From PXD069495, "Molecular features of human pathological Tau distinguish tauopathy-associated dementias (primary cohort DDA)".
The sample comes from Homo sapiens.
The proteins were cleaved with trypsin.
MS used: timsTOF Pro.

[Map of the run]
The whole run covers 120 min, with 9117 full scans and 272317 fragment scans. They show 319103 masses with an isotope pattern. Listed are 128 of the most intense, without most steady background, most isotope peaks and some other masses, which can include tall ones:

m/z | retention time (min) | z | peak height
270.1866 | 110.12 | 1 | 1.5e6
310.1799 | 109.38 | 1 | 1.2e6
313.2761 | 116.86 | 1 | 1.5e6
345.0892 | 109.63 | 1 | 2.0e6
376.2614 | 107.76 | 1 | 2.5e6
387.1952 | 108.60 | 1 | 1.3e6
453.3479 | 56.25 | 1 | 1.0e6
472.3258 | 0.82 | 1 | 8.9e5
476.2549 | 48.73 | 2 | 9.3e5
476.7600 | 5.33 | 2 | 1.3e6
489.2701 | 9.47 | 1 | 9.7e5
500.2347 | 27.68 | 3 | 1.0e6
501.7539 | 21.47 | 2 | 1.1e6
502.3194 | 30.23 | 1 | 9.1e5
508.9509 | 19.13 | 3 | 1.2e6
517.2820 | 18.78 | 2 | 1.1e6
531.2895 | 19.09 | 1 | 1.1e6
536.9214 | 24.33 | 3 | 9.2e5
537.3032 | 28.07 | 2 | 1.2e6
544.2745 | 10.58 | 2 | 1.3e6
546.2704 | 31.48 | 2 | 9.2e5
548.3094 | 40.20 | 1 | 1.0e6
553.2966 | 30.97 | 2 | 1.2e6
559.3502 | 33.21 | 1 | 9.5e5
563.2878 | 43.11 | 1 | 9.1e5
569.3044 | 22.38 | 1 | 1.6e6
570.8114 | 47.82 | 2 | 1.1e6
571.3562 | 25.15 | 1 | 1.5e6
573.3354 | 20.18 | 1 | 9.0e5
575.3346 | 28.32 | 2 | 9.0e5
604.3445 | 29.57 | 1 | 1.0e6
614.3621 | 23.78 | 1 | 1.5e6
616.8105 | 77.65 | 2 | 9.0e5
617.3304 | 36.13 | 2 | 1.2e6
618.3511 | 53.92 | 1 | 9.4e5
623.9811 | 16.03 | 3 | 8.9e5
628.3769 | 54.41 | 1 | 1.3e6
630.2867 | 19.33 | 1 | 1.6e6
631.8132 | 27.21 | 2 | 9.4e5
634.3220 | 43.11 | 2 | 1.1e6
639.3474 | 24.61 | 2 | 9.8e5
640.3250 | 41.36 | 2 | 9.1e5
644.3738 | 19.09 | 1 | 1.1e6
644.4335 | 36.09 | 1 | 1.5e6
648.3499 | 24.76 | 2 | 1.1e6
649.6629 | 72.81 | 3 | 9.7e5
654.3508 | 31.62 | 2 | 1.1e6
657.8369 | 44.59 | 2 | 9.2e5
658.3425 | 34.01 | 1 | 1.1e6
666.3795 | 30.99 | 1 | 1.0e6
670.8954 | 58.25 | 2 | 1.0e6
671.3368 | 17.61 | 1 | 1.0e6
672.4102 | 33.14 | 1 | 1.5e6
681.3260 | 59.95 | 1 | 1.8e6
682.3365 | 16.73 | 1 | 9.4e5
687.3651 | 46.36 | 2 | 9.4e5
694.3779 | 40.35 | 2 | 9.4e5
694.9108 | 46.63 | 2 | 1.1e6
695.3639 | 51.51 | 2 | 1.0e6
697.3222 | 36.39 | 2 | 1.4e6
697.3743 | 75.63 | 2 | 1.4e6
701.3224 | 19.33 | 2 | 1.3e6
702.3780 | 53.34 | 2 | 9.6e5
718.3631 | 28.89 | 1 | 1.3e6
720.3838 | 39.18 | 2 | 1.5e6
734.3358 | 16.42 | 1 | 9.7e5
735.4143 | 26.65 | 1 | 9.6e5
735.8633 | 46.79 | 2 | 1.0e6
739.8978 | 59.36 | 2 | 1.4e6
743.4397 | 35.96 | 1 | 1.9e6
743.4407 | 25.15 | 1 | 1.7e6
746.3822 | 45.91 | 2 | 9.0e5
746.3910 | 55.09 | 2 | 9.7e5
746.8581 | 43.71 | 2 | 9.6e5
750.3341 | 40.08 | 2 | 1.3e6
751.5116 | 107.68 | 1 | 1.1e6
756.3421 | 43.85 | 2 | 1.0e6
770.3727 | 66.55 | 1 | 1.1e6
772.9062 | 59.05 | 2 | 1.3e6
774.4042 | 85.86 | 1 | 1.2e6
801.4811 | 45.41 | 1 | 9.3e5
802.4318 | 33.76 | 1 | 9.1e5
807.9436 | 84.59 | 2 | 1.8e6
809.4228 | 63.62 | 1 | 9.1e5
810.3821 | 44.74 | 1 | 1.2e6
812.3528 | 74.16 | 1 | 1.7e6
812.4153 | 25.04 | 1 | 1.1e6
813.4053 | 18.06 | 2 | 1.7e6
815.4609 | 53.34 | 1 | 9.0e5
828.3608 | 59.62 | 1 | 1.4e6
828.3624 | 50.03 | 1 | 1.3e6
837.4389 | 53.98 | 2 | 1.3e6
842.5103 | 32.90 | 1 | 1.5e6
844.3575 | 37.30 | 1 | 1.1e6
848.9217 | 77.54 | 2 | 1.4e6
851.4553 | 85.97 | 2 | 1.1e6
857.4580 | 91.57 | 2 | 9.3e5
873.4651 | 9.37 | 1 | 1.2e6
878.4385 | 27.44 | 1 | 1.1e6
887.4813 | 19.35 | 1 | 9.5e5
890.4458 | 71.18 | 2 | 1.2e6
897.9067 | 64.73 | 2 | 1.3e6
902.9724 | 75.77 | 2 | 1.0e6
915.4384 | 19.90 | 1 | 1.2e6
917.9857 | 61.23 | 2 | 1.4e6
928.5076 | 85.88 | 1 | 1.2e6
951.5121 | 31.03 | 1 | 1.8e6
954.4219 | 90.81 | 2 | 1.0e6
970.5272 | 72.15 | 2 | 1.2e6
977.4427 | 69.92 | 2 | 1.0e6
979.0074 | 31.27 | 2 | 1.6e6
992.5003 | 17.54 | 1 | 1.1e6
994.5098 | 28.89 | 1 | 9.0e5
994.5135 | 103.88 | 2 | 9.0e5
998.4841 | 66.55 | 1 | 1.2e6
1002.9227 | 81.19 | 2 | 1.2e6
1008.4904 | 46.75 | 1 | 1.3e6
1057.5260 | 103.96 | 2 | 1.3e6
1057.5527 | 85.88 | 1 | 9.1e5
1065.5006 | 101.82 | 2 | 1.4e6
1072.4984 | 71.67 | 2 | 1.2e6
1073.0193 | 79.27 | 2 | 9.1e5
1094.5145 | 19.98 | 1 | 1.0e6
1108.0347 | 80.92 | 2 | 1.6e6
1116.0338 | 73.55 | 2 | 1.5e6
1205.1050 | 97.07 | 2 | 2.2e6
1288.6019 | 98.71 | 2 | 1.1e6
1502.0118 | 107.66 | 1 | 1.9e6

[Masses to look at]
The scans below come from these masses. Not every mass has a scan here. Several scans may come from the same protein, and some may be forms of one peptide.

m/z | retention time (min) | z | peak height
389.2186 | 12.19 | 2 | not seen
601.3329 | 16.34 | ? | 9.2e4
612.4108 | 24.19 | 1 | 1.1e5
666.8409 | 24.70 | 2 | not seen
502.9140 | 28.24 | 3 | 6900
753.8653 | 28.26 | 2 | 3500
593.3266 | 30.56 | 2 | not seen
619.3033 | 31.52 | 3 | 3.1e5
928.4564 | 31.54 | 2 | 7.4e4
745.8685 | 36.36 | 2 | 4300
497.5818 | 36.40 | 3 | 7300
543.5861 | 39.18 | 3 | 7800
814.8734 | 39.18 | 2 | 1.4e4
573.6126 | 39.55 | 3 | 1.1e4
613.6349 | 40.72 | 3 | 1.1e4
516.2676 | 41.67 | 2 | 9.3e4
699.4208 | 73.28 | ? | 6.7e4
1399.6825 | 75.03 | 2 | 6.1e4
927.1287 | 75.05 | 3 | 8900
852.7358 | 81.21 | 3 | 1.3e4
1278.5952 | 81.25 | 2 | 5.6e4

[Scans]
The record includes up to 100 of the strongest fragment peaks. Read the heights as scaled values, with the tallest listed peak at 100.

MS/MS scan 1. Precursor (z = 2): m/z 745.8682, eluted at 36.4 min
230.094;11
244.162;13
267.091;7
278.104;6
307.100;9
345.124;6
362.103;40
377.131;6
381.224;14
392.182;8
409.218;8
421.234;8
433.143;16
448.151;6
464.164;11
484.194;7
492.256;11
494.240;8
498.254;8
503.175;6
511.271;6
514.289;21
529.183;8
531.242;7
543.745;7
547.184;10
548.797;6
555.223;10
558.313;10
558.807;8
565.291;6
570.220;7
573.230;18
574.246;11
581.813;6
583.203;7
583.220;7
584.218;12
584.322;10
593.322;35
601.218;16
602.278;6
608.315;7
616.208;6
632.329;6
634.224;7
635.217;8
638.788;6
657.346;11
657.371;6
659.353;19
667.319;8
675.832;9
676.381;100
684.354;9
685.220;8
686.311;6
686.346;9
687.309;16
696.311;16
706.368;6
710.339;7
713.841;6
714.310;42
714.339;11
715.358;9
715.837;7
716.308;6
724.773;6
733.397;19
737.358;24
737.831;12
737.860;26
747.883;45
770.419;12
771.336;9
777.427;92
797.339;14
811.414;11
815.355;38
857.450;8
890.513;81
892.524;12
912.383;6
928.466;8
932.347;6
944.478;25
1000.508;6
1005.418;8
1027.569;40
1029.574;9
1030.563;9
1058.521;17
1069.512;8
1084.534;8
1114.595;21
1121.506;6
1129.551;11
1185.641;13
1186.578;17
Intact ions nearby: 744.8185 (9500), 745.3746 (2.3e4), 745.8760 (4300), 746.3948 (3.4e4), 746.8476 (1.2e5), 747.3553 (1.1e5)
Putative peptide: C[Propionamide]MASHLTPAVYAR - 99%
From: Creatine kinase U-type, mitochondrial (CKMT1A, P12532)
Labelled peaks: 377.131 = b_3 | 409.218 = y_3 | 464.164 = b_4 | 514.289 = y_9²⁺ | 548.797 = y_10-H2O²⁺ | 573.230 = a_5 | 584.322 = y_11-H2O²⁺ | 593.322 = y_11²⁺ | 601.218 = b_5 | 659.353 = y_6-NH3 | 676.381 = y_6 | 686.311 = a_6 | 714.310 = b_6 | 737.358 = parent-NH3²⁺ | 737.860 = parent-NH3²⁺ isotope | 777.427 = y_7 | 797.339 = b_7-H2O | 815.355 = b_7 | 890.513 = y_8 | 1027.569 = y_9 | 1114.595 = y_10 | 1185.641 = y_11

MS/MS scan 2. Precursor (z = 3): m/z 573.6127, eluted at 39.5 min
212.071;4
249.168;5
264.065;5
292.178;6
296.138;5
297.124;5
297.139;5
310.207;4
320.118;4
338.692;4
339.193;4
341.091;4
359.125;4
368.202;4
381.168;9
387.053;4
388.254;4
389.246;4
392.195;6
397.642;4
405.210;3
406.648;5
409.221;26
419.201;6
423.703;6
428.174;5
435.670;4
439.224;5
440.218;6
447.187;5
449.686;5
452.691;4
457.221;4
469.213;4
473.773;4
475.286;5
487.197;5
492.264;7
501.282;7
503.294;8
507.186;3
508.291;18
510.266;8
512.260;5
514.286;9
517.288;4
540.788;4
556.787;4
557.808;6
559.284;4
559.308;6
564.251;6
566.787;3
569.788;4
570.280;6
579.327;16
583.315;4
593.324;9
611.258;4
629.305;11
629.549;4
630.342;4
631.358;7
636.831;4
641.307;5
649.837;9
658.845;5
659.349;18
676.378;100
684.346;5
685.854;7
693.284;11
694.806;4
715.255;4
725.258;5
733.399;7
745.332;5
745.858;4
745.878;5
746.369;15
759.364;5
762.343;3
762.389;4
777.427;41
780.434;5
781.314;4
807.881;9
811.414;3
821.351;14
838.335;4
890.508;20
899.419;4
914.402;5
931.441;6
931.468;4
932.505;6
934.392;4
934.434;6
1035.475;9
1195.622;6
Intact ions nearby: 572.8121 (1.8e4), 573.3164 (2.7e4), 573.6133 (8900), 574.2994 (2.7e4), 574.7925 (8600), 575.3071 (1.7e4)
Compared with scan 1, this peptide measures about 228.09 Da heavier. The peaks in common include that scan's y_3, y_6, y_7, y_8, y_9²⁺ and y_11²⁺.
Putative peptide: NNC[Propionamide]MASHLTPAVYAR - 99%
From: Creatine kinase U-type, mitochondrial (CKMT1A, P12532)
Labelled peaks: 296.138 = internal ASH | 338.692 = y_6²⁺ | 392.195 = y_3-NH3 | 406.648 = b_7-NH3²⁺ | 409.221 = y_3 | 508.291 = y_4 | 514.286 = y_9²⁺ | 557.808 = y_10²⁺ | 579.327 = y_5 | 593.324 = y_11²⁺ | 649.837 = y_12-H2O²⁺ | 658.845 = y_12²⁺ | 659.349 = y_6-NH3 | 676.378 = y_6 | 745.858 = y_13²⁺ | 777.427 = y_7 | 890.508 = y_8

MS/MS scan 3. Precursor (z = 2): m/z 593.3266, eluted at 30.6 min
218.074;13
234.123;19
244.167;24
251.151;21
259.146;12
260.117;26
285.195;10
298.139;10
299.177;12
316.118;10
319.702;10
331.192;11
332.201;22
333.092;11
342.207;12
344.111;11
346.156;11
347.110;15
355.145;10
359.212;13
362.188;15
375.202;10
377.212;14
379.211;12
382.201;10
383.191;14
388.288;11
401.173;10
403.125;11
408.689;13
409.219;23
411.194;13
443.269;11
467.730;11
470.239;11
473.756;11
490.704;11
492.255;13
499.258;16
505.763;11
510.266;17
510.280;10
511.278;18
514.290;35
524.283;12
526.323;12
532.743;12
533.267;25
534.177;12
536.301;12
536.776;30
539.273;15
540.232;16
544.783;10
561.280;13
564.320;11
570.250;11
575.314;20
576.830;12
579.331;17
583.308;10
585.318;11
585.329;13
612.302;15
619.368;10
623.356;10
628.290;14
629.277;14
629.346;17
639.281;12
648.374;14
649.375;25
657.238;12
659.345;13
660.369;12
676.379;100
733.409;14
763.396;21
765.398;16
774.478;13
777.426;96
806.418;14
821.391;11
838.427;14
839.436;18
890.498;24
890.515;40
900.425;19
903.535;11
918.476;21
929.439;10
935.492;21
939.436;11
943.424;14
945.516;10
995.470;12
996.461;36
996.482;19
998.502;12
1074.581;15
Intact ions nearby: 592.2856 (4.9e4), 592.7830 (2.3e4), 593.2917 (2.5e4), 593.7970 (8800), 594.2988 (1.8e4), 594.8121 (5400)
Relative to scan 1, the neutral mass is about 305.08 Da lighter. The peaks in common include scan 1's y_6, y_8 and y_9²⁺. Moved by the same mass: that scan's b_6 to 409.219 (b_4 here), b_7 to 510.266 (b_5 here).
Putative peptide: ASHLTPAVYAR - 99%
From: Creatine kinase U-type, mitochondrial (CKMT1A, P12532)
Labelled peaks: 409.219 = b_4 | 492.255 = b_5-H2O | 510.266 = b_5 | 514.290 = y_9²⁺ | 579.331 = y_5 | 659.345 = y_6-NH3 | 676.379 = y_6 | 777.426 = b_8 | 890.515 = y_8

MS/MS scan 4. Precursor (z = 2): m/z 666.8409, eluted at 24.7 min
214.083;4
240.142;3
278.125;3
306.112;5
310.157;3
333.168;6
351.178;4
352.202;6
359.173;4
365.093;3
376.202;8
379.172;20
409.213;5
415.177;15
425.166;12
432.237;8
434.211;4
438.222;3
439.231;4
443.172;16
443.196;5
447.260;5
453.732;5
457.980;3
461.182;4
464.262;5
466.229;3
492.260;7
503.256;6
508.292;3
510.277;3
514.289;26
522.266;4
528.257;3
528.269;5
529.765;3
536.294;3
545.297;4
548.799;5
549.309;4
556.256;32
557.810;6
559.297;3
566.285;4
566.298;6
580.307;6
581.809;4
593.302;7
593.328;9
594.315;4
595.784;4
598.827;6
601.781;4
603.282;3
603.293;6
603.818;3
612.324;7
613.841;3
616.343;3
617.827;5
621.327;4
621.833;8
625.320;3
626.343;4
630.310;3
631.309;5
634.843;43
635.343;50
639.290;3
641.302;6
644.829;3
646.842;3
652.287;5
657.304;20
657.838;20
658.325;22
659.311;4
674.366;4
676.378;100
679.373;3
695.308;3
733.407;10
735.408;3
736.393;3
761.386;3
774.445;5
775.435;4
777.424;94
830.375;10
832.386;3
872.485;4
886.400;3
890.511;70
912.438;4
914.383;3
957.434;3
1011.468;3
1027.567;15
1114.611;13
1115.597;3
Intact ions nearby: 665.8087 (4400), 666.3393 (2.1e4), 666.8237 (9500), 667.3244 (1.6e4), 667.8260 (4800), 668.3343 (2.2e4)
Compared with scan 3, this peptide measures about 147.03 Da heavier. Shared peaks include that scan's y_6, y_8 and y_9²⁺. Shifted by that mass: scan 3's b_4 to 556.256 (b_5 here), b_5 to 657.304 (b_6 here).
Putative peptide: M[Oxidation]ASHLTPAVYAR - 99%
From: Creatine kinase U-type, mitochondrial (CKMT1A, P12532)
Labelled peaks: 306.112 = b_3 | 379.172 = b_4-CH4SO | 409.213 = y_3 | 415.177 = a_4 | 425.166 = b_4-H2O | 439.231 = internal SHLT | 443.172 = b_4 | 453.732 = b_9-H2O²⁺ | 492.260 = b_5-CH4SO | 508.292 = y_4 | 514.289 = y_9²⁺ | 528.257 = a_5 | 548.799 = y_10-H2O²⁺ | 556.256 = b_5 | 557.810 = y_10²⁺ | 593.302 = b_6-CH4SO | 593.328 = y_11²⁺ | 634.843 = parent-CH4SO²⁺ | 635.343 = parent-CH4SO²⁺ isotope | 639.290 = b_6-H2O | 657.304 = b_6 | 657.838 = parent-H2O²⁺ | 658.325 = parent-NH3²⁺ | 676.378 = y_6 | 777.424 = y_7 | 872.485 = y_8-H2O | 890.511 = y_8 | 1027.567 = y_9 | 1114.611 = y_10

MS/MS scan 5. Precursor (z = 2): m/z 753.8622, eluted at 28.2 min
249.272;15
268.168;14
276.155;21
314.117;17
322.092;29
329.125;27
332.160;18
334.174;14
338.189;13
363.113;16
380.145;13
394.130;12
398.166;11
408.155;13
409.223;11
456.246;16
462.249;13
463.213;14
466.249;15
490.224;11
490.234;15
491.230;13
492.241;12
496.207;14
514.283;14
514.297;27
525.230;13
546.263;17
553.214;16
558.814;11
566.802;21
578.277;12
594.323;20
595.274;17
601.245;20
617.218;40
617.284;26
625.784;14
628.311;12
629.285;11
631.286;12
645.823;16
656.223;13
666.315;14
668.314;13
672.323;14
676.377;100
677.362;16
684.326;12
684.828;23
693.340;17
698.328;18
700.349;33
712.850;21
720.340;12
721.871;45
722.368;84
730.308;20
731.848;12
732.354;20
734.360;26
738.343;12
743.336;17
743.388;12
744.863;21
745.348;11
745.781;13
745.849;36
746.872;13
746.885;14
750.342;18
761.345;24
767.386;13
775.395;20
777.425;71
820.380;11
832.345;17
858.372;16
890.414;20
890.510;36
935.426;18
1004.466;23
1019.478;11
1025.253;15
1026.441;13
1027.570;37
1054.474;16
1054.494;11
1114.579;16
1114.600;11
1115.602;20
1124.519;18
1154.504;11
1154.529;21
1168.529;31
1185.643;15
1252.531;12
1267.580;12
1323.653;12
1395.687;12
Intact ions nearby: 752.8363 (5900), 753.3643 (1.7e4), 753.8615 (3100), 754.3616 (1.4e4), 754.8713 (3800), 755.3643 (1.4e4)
Compared with scan 1, this peptide measures about 15.99 Da heavier. The peaks in common include that scan's y_3, y_6, y_7, y_8, y_9, y_9²⁺, y_10 and y_11. Shifted by that mass: scan 1's b_5 to 617.218, b_6 to 730.308.
Putative peptide: C[Propionamide]M[Oxidation]ASHLTPAVYAR - 99%
From: Creatine kinase U-type, mitochondrial (CKMT1A, P12532)
Labelled peaks: 268.168 = internal PAV | 322.092 = b_2 | 334.174 = internal AVY | 409.223 = y_3 | 514.283 = y_9²⁺ | 617.218 = b_5 | 631.286 = b_11²⁺ | 676.377 = y_6 | 730.308 = b_6 | 744.863 = parent-H2O²⁺ | 745.348 = parent-NH3²⁺ | 777.425 = y_7 | 890.510 = y_8 | 1027.570 = y_9 | 1114.600 = y_10 | 1185.643 = y_11

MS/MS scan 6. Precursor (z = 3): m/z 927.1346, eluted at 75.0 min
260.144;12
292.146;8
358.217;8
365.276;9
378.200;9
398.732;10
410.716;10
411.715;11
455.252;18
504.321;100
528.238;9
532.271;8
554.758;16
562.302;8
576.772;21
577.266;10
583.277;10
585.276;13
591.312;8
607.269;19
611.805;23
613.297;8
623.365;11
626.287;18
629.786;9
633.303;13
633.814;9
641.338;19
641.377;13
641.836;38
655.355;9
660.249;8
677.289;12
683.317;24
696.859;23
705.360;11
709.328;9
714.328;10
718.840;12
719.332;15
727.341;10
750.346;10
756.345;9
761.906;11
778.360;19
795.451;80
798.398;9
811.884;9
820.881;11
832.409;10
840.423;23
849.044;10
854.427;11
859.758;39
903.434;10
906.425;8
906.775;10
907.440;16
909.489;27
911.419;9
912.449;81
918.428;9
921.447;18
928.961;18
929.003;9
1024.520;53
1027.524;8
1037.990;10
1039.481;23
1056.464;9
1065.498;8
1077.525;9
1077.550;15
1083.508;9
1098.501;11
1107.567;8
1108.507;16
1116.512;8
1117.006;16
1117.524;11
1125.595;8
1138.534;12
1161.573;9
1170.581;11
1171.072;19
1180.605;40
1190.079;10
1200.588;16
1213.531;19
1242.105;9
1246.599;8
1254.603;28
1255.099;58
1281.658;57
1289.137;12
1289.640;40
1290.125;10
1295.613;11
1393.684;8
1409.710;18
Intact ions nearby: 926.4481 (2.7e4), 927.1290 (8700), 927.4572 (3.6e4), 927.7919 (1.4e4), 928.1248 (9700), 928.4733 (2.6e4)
Putative peptide: TTPTGWT[Dehydrated]LDQC[Propionamide]IQTGVDNPGHPFIK - 40%; else TTPT[Dehydrated]GWTLDQC[Propionamide]IQTGVDNPGHPFIK - 25%; else T[Dehydrated]TPTGWTLDQC[Propionamide]IQTGVDNPGHPFIK - 10%; else TT[Dehydrated]PTGWTLDQC[Propionamide]IQTGVDNPGHPFIK - 10%; else something else - 15%
From: Creatine kinase U-type, mitochondrial (CKMT1A, P12532), if the peptide is right
Labelled peaks (first sequence): 455.252 = y_8²⁺ | 504.321 = y_4 | 562.302 = y_10²⁺ | 626.287 = b_6-H2O | 641.338 = y_12²⁺ | 641.377 = y_5 | 696.859 = y_13-NH3²⁺ | 705.360 = y_13²⁺ | 709.328 = b_7-H2O | 727.341 = b_7 | 761.906 = y_14²⁺ | 795.451 = y_7 | 840.423 = b_8 | 859.758 = y_23³⁺ | 909.489 = y_8 | 921.447 = parent-NH3³⁺ | 1024.520 = y_9 | 1065.498 = b_10-H2O | 1083.508 = b_10 | 1138.534 = b_21²⁺ | 1161.573 = y_20²⁺ | 1180.605 = y_11 | 1190.079 = y_21²⁺ | 1281.658 = y_12 | 1289.137 = y_23²⁺ | 1409.710 = y_13

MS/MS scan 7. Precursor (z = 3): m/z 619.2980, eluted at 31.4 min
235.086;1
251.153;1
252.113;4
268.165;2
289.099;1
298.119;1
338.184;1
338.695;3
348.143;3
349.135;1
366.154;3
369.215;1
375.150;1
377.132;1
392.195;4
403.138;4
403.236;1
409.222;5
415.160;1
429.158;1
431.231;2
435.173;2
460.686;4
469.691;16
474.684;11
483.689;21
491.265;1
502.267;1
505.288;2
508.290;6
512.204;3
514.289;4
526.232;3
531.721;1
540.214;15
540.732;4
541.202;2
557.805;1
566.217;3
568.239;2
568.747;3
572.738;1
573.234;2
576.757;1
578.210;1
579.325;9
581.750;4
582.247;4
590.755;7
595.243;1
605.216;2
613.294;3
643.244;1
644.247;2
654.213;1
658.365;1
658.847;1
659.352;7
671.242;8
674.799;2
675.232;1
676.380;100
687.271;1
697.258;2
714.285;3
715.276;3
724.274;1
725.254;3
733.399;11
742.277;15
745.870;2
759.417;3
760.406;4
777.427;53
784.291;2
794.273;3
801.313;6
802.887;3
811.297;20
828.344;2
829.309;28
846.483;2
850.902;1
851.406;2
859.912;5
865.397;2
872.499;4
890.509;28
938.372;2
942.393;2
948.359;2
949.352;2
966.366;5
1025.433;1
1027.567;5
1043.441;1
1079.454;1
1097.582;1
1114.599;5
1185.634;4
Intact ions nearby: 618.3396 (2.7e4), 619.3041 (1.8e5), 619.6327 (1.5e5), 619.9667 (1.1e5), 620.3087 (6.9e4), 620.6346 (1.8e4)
Against scan 2, the neutral mass is about 137.06 Da heavier. Shared peaks include that scan's y_6, y_6²⁺, y_7, y_8, y_9²⁺, y_10²⁺, y_12²⁺ and y_13²⁺.
Putative peptide: HNNC[Propionamide]MASHLTPAVYAR - 99%
From: Creatine kinase U-type, mitochondrial (CKMT1A, P12532)
Labelled peaks: 235.086 = b_2-NH3 | 251.153 = internal HL | 252.113 = b_2 | 268.165 = internal PAV | 289.099 = internal NC[Propionamide] | 338.184 = internal SHL | 338.695 = y_6²⁺ | 348.143 = b_3-H2O | 366.154 = b_3 | 369.215 = internal TPAV | 377.132 = internal C[Propionamide]MA | 392.195 = y_3-NH3 | 403.138 = internal NNC[Propionamide] | 409.222 = y_3 | 415.160 = b_7²⁺ | 431.231 = internal PAVY | 474.684 = b_8-H2O²⁺ | 483.689 = b_8²⁺ | 491.265 = y_4-NH3 | 502.267 = internal PAVYA | 505.288 = y_9-H2O²⁺ | 508.290 = y_4 | 514.289 = y_9²⁺ | 531.721 = b_9-NH3²⁺ | 557.805 = y_10²⁺ | 579.325 = y_5 | 581.750 = b_10-H2O²⁺ | 582.247 = b_10-NH3²⁺ | 590.755 = b_10²⁺ | 613.294 = parent-H2O³⁺ | 643.244 = a_5 | 654.213 = b_5-NH3 | 658.847 = y_12²⁺ | 659.352 = y_6-NH3 | 671.242 = b_5 | 674.799 = b_12²⁺ | 676.380 = y_6 | 714.285 = a_6 | 724.274 = b_6-H2O | 725.254 = b_6-NH3 | 742.277 = b_6 | 745.870 = y_13²⁺ | 759.417 = y_7-H2O | 760.406 = y_7-NH3 | 777.427 = y_7 | 801.313 = a_7 | 802.887 = y_14²⁺ | 811.297 = b_7-H2O | 829.309 = b_7 | 850.902 = y_15-H2O²⁺ | 851.406 = y_15-NH3²⁺ | 859.912 = y_15²⁺ | 872.499 = y_8-H2O | 890.509 = y_8 | 938.372 = a_8 | 948.359 = b_8-H2O | 949.352 = b_8-NH3 | 966.366 = b_8 | 1027.567 = y_9 | 1079.454 = b_9 | 1097.582 = y_10-NH3 | 1114.599 = y_10 | 1185.634 = y_11

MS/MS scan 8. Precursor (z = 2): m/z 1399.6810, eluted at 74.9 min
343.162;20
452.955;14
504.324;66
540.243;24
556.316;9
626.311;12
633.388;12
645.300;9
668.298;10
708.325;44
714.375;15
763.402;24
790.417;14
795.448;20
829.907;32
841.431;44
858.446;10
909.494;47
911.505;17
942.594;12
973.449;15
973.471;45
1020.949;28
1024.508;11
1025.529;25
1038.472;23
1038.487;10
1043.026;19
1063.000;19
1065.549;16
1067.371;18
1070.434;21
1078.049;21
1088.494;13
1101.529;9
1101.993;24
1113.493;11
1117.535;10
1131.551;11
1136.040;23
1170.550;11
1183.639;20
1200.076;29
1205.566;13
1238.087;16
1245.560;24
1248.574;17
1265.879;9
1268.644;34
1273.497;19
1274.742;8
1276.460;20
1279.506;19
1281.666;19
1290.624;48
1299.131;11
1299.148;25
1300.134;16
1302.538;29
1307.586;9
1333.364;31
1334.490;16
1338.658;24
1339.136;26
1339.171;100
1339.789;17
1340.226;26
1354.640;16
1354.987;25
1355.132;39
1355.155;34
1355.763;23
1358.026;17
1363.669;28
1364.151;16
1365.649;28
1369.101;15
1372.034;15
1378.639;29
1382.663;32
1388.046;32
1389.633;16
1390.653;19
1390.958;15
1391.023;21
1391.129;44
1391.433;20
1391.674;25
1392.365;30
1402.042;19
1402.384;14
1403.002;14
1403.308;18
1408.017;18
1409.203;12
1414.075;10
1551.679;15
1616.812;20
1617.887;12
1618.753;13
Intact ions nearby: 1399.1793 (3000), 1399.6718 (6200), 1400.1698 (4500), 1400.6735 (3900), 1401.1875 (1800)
Putative peptide: TTPTGWTLDQC[Propionamide]IQ[Deamidated]TGVDNPGHPFIK - 45%; else TTPTGWTLDQC[Propionamide]IQTGVDNPGHPFIK at M+1 - 20%; else something else - 35%
From: Creatine kinase U-type, mitochondrial (CKMT1A, P12532), if the peptide is right
Labelled peaks (first sequence): 504.324 = y_4 | 795.448 = y_7 | 858.446 = b_8 | 909.494 = y_8 | 973.471 = b_9 | 1024.508 = y_9 | 1078.049 = y_19²⁺ | 1101.529 = b_10 | 1281.666 = y_12 | 1390.653 = parent-H2O²⁺ | 1618.753 = b_14

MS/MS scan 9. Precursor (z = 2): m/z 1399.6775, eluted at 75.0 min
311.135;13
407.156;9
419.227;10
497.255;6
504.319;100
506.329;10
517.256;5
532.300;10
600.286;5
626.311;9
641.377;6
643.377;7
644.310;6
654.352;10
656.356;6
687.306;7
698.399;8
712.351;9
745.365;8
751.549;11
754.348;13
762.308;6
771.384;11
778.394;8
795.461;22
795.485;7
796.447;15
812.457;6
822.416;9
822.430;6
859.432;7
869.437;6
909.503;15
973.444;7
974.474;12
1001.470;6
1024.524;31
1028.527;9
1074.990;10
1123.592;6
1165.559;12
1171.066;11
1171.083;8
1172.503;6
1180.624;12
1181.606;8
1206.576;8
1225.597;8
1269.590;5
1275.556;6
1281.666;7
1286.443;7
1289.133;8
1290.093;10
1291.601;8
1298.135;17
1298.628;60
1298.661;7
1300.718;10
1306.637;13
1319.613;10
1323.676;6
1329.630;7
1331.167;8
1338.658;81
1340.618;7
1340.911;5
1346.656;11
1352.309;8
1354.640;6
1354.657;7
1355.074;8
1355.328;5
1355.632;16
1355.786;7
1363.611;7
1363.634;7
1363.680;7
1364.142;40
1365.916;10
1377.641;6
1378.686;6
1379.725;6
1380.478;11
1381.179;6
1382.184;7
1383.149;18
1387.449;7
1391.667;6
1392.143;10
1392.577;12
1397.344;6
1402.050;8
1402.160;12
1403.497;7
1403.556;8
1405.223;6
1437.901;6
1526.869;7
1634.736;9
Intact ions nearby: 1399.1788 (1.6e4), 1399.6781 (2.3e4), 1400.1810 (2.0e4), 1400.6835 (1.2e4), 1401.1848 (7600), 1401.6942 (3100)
Putative peptide: TTPTGWTLDQC[Propionamide]IQ[Deamidated]TGVDNPGHPFIK - 45%; else TTPTGWTLDQ[Deamidated]C[Propionamide]IQTGVDNPGHPFIK - 30%; else TTPTGWTLDQC[Propionamide]IQTGVDNPGHPFIK at M+1 - 20%
From: Creatine kinase U-type, mitochondrial (CKMT1A, P12532)
Labelled peaks (first sequence): 504.319 = y_4 | 641.377 = y_5 | 644.310 = b_6 | 698.399 = y_6 | 745.365 = b_7 | 795.461 = y_7 | 909.503 = y_8 | 973.444 = b_9 | 1024.524 = y_9 | 1123.592 = y_10 | 1171.066 = y_20²⁺ | 1180.624 = y_11 | 1275.556 = b_11 | 1281.666 = y_12 | 1290.093 = y_23-NH3²⁺ | 1298.628 = y_23²⁺ | 1340.618 = y_24-NH3²⁺

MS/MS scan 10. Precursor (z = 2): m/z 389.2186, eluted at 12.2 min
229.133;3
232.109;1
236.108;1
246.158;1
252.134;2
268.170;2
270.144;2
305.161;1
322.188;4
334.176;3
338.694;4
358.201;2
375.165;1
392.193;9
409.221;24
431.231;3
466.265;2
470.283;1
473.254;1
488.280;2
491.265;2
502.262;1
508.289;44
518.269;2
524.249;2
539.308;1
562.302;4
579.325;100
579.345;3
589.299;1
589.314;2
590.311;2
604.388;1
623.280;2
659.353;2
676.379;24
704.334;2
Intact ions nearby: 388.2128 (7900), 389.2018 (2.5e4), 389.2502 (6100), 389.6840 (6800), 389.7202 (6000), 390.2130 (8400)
Against scan 2, the neutral mass is about 941.39 Da lighter. Recurring here: that scan's y_3, y_4, y_5, y_6 and y_6²⁺.
Putative peptide: TPAVYAR - 99%
From: Creatine kinase U-type, mitochondrial (CKMT1A, P12532) (or a close relative)
Labelled peaks: 229.133 = y_2-NH3 | 246.158 = y_2 | 252.134 = b_3-H2O | 270.144 = b_3 | 334.176 = internal AVY | 338.694 = y_6²⁺ | 392.193 = y_3-NH3 | 409.221 = y_3 | 431.231 = internal PAVY | 491.265 = y_4-NH3 | 508.289 = y_4 | 562.302 = y_5-NH3 | 579.325 = y_5 | 659.353 = y_6-NH3 | 676.379 = y_6

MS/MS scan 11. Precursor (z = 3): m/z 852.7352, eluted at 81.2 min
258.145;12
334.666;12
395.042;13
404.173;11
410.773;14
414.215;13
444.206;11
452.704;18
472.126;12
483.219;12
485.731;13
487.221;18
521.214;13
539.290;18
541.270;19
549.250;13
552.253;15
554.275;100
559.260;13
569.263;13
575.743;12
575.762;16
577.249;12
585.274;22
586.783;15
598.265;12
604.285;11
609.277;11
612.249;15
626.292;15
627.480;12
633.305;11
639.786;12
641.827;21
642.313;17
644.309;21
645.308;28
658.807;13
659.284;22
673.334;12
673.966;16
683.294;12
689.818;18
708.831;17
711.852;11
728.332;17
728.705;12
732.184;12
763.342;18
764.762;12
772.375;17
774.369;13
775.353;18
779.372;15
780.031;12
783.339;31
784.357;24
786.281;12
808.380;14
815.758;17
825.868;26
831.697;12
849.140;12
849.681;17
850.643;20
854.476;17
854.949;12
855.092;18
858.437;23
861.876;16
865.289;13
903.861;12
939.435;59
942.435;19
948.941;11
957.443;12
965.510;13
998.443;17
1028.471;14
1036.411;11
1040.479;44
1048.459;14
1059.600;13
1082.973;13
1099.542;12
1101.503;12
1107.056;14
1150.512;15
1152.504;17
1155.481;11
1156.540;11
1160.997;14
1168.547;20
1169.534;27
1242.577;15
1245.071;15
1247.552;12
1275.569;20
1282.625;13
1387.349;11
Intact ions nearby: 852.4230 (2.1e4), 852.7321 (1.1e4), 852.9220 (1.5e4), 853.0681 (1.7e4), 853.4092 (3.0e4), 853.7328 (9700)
Putative peptide: TTPTGWTLDQC[Propionamide]IQTGVDNPGHPF - 90%
From: Creatine kinase U-type, mitochondrial (CKMT1A, P12532)
Labelled peaks: 258.145 = internal TGV | 334.666 = y_6²⁺ | 554.275 = y_5 | 575.762 = y_11-H2O²⁺ | 626.292 = b_6-H2O | 644.309 = b_6 | 728.332 = y_13²⁺ | 783.339 = y_7 | 858.437 = b_8 | 939.435 = y_9 | 1040.479 = y_10 | 1101.503 = b_10 | 1150.512 = y_11-H2O | 1168.547 = y_11 | 1275.569 = b_11

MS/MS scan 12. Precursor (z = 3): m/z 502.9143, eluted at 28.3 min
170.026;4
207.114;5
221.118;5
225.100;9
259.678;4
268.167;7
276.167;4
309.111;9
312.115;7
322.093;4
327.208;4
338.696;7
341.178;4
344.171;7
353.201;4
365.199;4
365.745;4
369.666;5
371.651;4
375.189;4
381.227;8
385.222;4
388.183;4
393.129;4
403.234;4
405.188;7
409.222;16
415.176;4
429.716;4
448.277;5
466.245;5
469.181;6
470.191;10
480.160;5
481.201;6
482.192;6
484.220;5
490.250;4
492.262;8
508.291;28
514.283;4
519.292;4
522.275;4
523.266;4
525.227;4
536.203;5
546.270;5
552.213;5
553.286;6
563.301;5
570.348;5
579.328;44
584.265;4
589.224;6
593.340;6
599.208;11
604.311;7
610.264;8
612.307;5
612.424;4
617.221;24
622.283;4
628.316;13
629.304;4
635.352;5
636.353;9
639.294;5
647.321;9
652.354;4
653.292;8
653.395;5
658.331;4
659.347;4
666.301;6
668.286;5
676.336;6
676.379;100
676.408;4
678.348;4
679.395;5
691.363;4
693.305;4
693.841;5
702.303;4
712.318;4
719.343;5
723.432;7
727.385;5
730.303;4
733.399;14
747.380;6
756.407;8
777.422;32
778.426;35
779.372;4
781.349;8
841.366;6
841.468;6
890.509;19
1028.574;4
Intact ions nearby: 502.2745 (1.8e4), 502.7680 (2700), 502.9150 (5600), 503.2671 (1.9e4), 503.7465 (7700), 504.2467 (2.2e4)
Same neutral mass as scan 5, in a different charge state and at about the same time. The peaks in common include that scan's b_2, b_5, b_6, y_3, y_6, y_7, y_8 and y_9²⁺.
Putative peptide: C[Propionamide]M[Oxidation]ASHLTPAVYAR - 99%
From: Creatine kinase U-type, mitochondrial (CKMT1A, P12532)
Labelled peaks: 225.100 = internal SH | 268.167 = internal PAV | 309.111 = b_5²⁺ | 322.093 = b_2 | 338.696 = y_6²⁺ | 393.129 = b_3 | 409.222 = y_3 | 480.160 = b_4 | 508.291 = y_4 | 514.283 = y_9²⁺ | 579.328 = y_5 | 589.224 = a_5 | 599.208 = b_5-H2O | 617.221 = b_5 | 622.283 = b_11-H2O²⁺ | 658.331 = y_12-NH3²⁺ | 659.347 = y_6-NH3 | 666.301 = b_6-CH4SO | 676.379 = y_6 | 730.303 = b_6 | 777.422 = y_7 | 890.509 = y_8

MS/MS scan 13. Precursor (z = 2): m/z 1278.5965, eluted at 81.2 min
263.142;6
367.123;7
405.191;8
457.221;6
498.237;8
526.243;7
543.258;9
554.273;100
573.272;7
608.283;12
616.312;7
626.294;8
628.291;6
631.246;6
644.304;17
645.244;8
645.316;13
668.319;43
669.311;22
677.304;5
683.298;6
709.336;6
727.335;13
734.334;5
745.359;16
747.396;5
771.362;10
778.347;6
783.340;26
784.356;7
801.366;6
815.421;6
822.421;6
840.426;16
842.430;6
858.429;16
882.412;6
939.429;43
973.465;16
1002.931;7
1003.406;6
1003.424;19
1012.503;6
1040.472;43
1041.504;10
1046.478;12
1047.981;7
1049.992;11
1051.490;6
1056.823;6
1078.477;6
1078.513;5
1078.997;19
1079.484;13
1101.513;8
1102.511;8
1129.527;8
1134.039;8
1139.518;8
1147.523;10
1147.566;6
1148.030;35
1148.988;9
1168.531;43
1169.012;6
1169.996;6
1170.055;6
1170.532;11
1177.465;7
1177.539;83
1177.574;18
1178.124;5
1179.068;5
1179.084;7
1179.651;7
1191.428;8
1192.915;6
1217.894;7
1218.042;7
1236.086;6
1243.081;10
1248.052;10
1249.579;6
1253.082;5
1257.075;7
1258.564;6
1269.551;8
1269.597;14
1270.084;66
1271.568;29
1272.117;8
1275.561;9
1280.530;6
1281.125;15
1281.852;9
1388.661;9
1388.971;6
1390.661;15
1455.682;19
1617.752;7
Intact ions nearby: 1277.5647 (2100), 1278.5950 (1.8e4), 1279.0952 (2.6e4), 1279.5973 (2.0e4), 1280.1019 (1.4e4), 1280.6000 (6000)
The same neutral mass as scan 11, in a different charge state and at about the same time. The peaks in common include that scan's b_8, b_10, b_11, y_5, y_7, y_9, y_10 and y_11.
Putative peptide: TTPTGWTLDQC[Propionamide]IQTGVDNPGHPF - 99%
From: Creatine kinase U-type, mitochondrial (CKMT1A, P12532)
Labelled peaks: 263.142 = y_2 | 457.221 = y_4 | 543.258 = internal PTGWT | 554.273 = y_5 | 616.312 = a_6 | 626.294 = b_6-H2O | 644.304 = b_6 | 668.319 = y_6 | 727.335 = b_7-H2O | 745.359 = b_7 | 783.340 = y_7 | 840.426 = b_8-H2O | 858.429 = b_8 | 882.412 = y_8 | 939.429 = y_9 | 973.465 = b_9 | 1040.472 = y_10 | 1049.992 = y_18²⁺ | 1078.513 = y_19²⁺ | 1101.513 = b_10 | 1102.511 = b_10 isotope | 1147.523 = b_21²⁺ | 1168.531 = y_11 | 1169.012 = y_21-NH3²⁺ | 1177.539 = y_21²⁺ | 1258.564 = b_11-NH3 | 1269.597 = parent-H2O²⁺ | 1270.084 = parent-NH3²⁺ | 1275.561 = b_11 | 1388.661 = b_12 | 1455.682 = y_13 | 1617.752 = b_14

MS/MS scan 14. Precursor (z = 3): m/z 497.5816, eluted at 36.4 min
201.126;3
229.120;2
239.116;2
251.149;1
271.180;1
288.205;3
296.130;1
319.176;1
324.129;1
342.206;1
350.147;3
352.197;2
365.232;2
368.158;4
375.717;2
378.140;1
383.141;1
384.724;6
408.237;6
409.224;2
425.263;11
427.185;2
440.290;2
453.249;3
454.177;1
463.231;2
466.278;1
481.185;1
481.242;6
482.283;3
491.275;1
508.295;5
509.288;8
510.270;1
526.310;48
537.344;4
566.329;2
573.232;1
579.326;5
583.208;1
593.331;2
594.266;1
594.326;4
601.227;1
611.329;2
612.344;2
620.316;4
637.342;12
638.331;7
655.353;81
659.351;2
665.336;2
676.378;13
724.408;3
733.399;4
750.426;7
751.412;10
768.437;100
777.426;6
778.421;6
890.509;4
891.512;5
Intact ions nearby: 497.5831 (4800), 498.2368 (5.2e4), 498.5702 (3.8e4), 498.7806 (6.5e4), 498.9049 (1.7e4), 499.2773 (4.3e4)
The same neutral mass as scan 1, at another charge and at about the same time. Shared peaks include scan 1's b_5, y_3, y_6, y_7, y_8 and y_11²⁺.
Putative peptide: C[Propionamide]MASHLTPAVYAR - 90%
From: Creatine kinase U-type, mitochondrial (CKMT1A, P12532)
Labelled peaks: 409.224 = y_3 | 508.295 = y_4 | 573.232 = a_5 | 579.326 = y_5 | 583.208 = b_5-H2O | 593.331 = y_11²⁺ | 601.227 = b_5 | 659.351 = y_6-NH3 | 676.378 = y_6 | 777.426 = y_7 | 890.509 = y_8

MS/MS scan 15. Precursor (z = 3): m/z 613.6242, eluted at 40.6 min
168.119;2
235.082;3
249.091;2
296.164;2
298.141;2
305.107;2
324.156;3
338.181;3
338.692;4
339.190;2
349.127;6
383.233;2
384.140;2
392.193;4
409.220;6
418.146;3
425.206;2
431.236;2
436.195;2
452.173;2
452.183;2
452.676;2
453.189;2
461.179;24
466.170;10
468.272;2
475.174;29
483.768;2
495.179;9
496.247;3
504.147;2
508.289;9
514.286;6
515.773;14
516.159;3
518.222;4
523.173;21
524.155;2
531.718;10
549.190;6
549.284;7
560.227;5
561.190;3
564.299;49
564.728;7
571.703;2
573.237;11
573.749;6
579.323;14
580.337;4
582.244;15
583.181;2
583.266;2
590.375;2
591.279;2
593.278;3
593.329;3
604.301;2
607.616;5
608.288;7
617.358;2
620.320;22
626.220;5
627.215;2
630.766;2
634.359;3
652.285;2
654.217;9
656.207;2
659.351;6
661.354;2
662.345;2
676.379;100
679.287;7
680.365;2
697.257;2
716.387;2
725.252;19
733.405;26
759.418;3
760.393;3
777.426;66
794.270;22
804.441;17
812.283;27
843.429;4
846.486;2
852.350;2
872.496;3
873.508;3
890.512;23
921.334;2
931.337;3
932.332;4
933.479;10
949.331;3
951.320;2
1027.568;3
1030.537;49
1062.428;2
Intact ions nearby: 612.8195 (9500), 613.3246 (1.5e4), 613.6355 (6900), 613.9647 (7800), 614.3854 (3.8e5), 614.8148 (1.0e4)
Putative peptide: HN[Ammonia-loss]NC[Propionamide]MASHLTPAVYAR - 45%; else HNN[Ammonia-loss]C[Propionamide]MASHLTPAVYAR - 30%; else something else - 25%
From: Creatine kinase U-type, mitochondrial (CKMT1A, P12532), if the peptide is right
Labelled peaks (first sequence): 235.082 = b_2 | 338.181 = internal SHL | 338.692 = y_6²⁺ | 349.127 = b_3 | 392.193 = y_3-NH3 | 409.220 = y_3 | 466.170 = b_8-H2O²⁺ | 475.174 = b_8²⁺ | 495.179 = a_4 | 508.289 = y_4 | 514.286 = y_9²⁺ | 523.173 = b_4 | 531.718 = b_9²⁺ | 549.284 = y_10-NH3²⁺ | 573.237 = b_10-H2O²⁺ | 579.323 = y_5 | 582.244 = b_10²⁺ | 593.329 = y_11²⁺ | 607.616 = parent-H2O³⁺ | 626.220 = a_5 | 630.766 = b_11²⁺ | 654.217 = b_5 | 659.351 = y_6-NH3 | 676.379 = y_6 | 697.257 = a_6 | 725.252 = b_6 | 759.418 = y_7-H2O | 760.393 = y_7-NH3 | 777.426 = y_7 | 794.270 = b_7-H2O | 812.283 = b_7 | 872.496 = y_8-H2O | 890.512 = y_8 | 931.337 = b_8-H2O | 949.331 = b_8 | 1027.568 = y_9 | 1062.428 = b_9

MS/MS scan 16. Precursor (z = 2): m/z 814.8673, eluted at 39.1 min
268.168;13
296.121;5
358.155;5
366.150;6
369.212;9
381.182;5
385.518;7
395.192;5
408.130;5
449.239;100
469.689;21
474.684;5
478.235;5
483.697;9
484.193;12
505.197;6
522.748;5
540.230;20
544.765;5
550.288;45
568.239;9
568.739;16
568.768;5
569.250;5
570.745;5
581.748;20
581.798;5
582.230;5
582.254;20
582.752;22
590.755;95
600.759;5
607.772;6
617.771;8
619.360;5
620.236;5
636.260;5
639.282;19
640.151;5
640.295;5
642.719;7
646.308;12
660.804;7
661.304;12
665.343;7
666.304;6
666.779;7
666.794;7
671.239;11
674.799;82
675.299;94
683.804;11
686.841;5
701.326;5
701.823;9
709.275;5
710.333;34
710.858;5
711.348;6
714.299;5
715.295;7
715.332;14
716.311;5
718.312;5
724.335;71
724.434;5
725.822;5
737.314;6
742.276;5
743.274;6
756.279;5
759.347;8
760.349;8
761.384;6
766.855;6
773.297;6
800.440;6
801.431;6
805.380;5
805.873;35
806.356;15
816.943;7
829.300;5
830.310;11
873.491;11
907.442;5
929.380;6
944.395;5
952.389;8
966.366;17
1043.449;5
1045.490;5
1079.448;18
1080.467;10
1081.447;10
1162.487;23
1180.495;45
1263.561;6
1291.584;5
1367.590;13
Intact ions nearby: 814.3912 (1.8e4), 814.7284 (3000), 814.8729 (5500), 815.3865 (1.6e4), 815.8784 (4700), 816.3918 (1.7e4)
Compared with scan 7, the neutral mass is about 227.15 Da lighter. Recurring here: that scan's b_3, b_5, b_6, b_7, b_8, b_9, b_10²⁺ and b_12²⁺. Moved by the same mass: that scan's y_6 to 449.239 (y_4 here), y_7 to 550.288 (y_5 here).
Putative peptide: HNNC[Propionamide]MASHLTPAVY - 99%
From: Creatine kinase U-type, mitochondrial (CKMT1A, P12532)
Labelled peaks: 366.150 = b_3 | 369.212 = internal TPAV | 449.239 = y_4 | 474.684 = b_8-H2O²⁺ | 540.230 = b_9²⁺ | 550.288 = y_5 | 581.748 = b_10-H2O²⁺ | 582.230 = b_10-NH3²⁺ | 582.254 = b_10-H2O²⁺ isotope | 582.752 = b_10-H2O²⁺ 2nd isotope | 590.755 = b_10²⁺ | 639.282 = b_11²⁺ | 671.239 = b_5 | 674.799 = b_12²⁺ | 675.299 = b_12²⁺ isotope | 715.332 = b_13-H2O²⁺ | 724.335 = b_13²⁺ | 742.276 = b_6 | 800.440 = y_7 | 805.873 = parent-H2O²⁺ | 806.356 = parent-NH3²⁺ | 829.300 = b_7 | 966.366 = b_8 | 1079.448 = b_9 | 1162.487 = b_10-H2O | 1180.495 = b_10 | 1263.561 = y_11

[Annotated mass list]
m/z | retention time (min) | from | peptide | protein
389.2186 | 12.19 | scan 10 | TPAVYAR | CKMT1A (or a close relative)
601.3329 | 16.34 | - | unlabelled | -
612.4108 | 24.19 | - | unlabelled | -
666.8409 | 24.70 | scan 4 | M[Oxidation]ASHLTPAVYAR | CKMT1A
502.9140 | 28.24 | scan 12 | C[Propionamide]M[Oxidation]ASHLTPAVYAR | CKMT1A
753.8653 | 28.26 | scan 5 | C[Propionamide]M[Oxidation]ASHLTPAVYAR | CKMT1A
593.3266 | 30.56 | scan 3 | ASHLTPAVYAR | CKMT1A
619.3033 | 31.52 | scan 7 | HNNC[Propionamide]MASHLTPAVYAR | CKMT1A
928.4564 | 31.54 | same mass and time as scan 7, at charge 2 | HNNC[Propionamide]MASHLTPAVYAR | CKMT1A
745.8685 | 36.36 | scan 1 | C[Propionamide]MASHLTPAVYAR | CKMT1A
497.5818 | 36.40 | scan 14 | C[Propionamide]MASHLTPAVYAR | CKMT1A
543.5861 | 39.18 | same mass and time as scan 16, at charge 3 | HNNC[Propionamide]MASHLTPAVY | CKMT1A
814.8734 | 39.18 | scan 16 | HNNC[Propionamide]MASHLTPAVY | CKMT1A
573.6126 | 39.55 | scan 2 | NNC[Propionamide]MASHLTPAVYAR | CKMT1A
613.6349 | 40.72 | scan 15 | HN[Ammonia-loss]NC[Propionamide]MASHLTPAVYAR (only a guess) | CKMT1A, if the peptide is right
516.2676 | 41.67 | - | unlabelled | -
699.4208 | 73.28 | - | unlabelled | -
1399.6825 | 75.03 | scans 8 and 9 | TTPTGWTLDQC[Propionamide]IQ[Deamidated]TGVDNPGHPFIK (only a guess) | CKMT1A, if the peptide is right
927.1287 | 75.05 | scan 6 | TTPTGWT[Dehydrated]LDQC[Propionamide]IQTGVDNPGHPFIK (only a guess) | CKMT1A, if the peptide is right
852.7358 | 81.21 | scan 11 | TTPTGWTLDQC[Propionamide]IQTGVDNPGHPF | CKMT1A
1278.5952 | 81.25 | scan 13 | TTPTGWTLDQC[Propionamide]IQTGVDNPGHPF | CKMT1A

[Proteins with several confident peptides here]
- Scans 1, 2, 3, 4, 5, 7, 9, 10, 11, 12, 13, 14 and 16: 9 peptides of Creatine kinase U-type, mitochondrial (CKMT1A, P12532). These scans cover residues 59-74 and 79-103 of its 417 residues. 1 of the peptides could also come from a close relative. Scans 6, 8 and 15 may belong here too.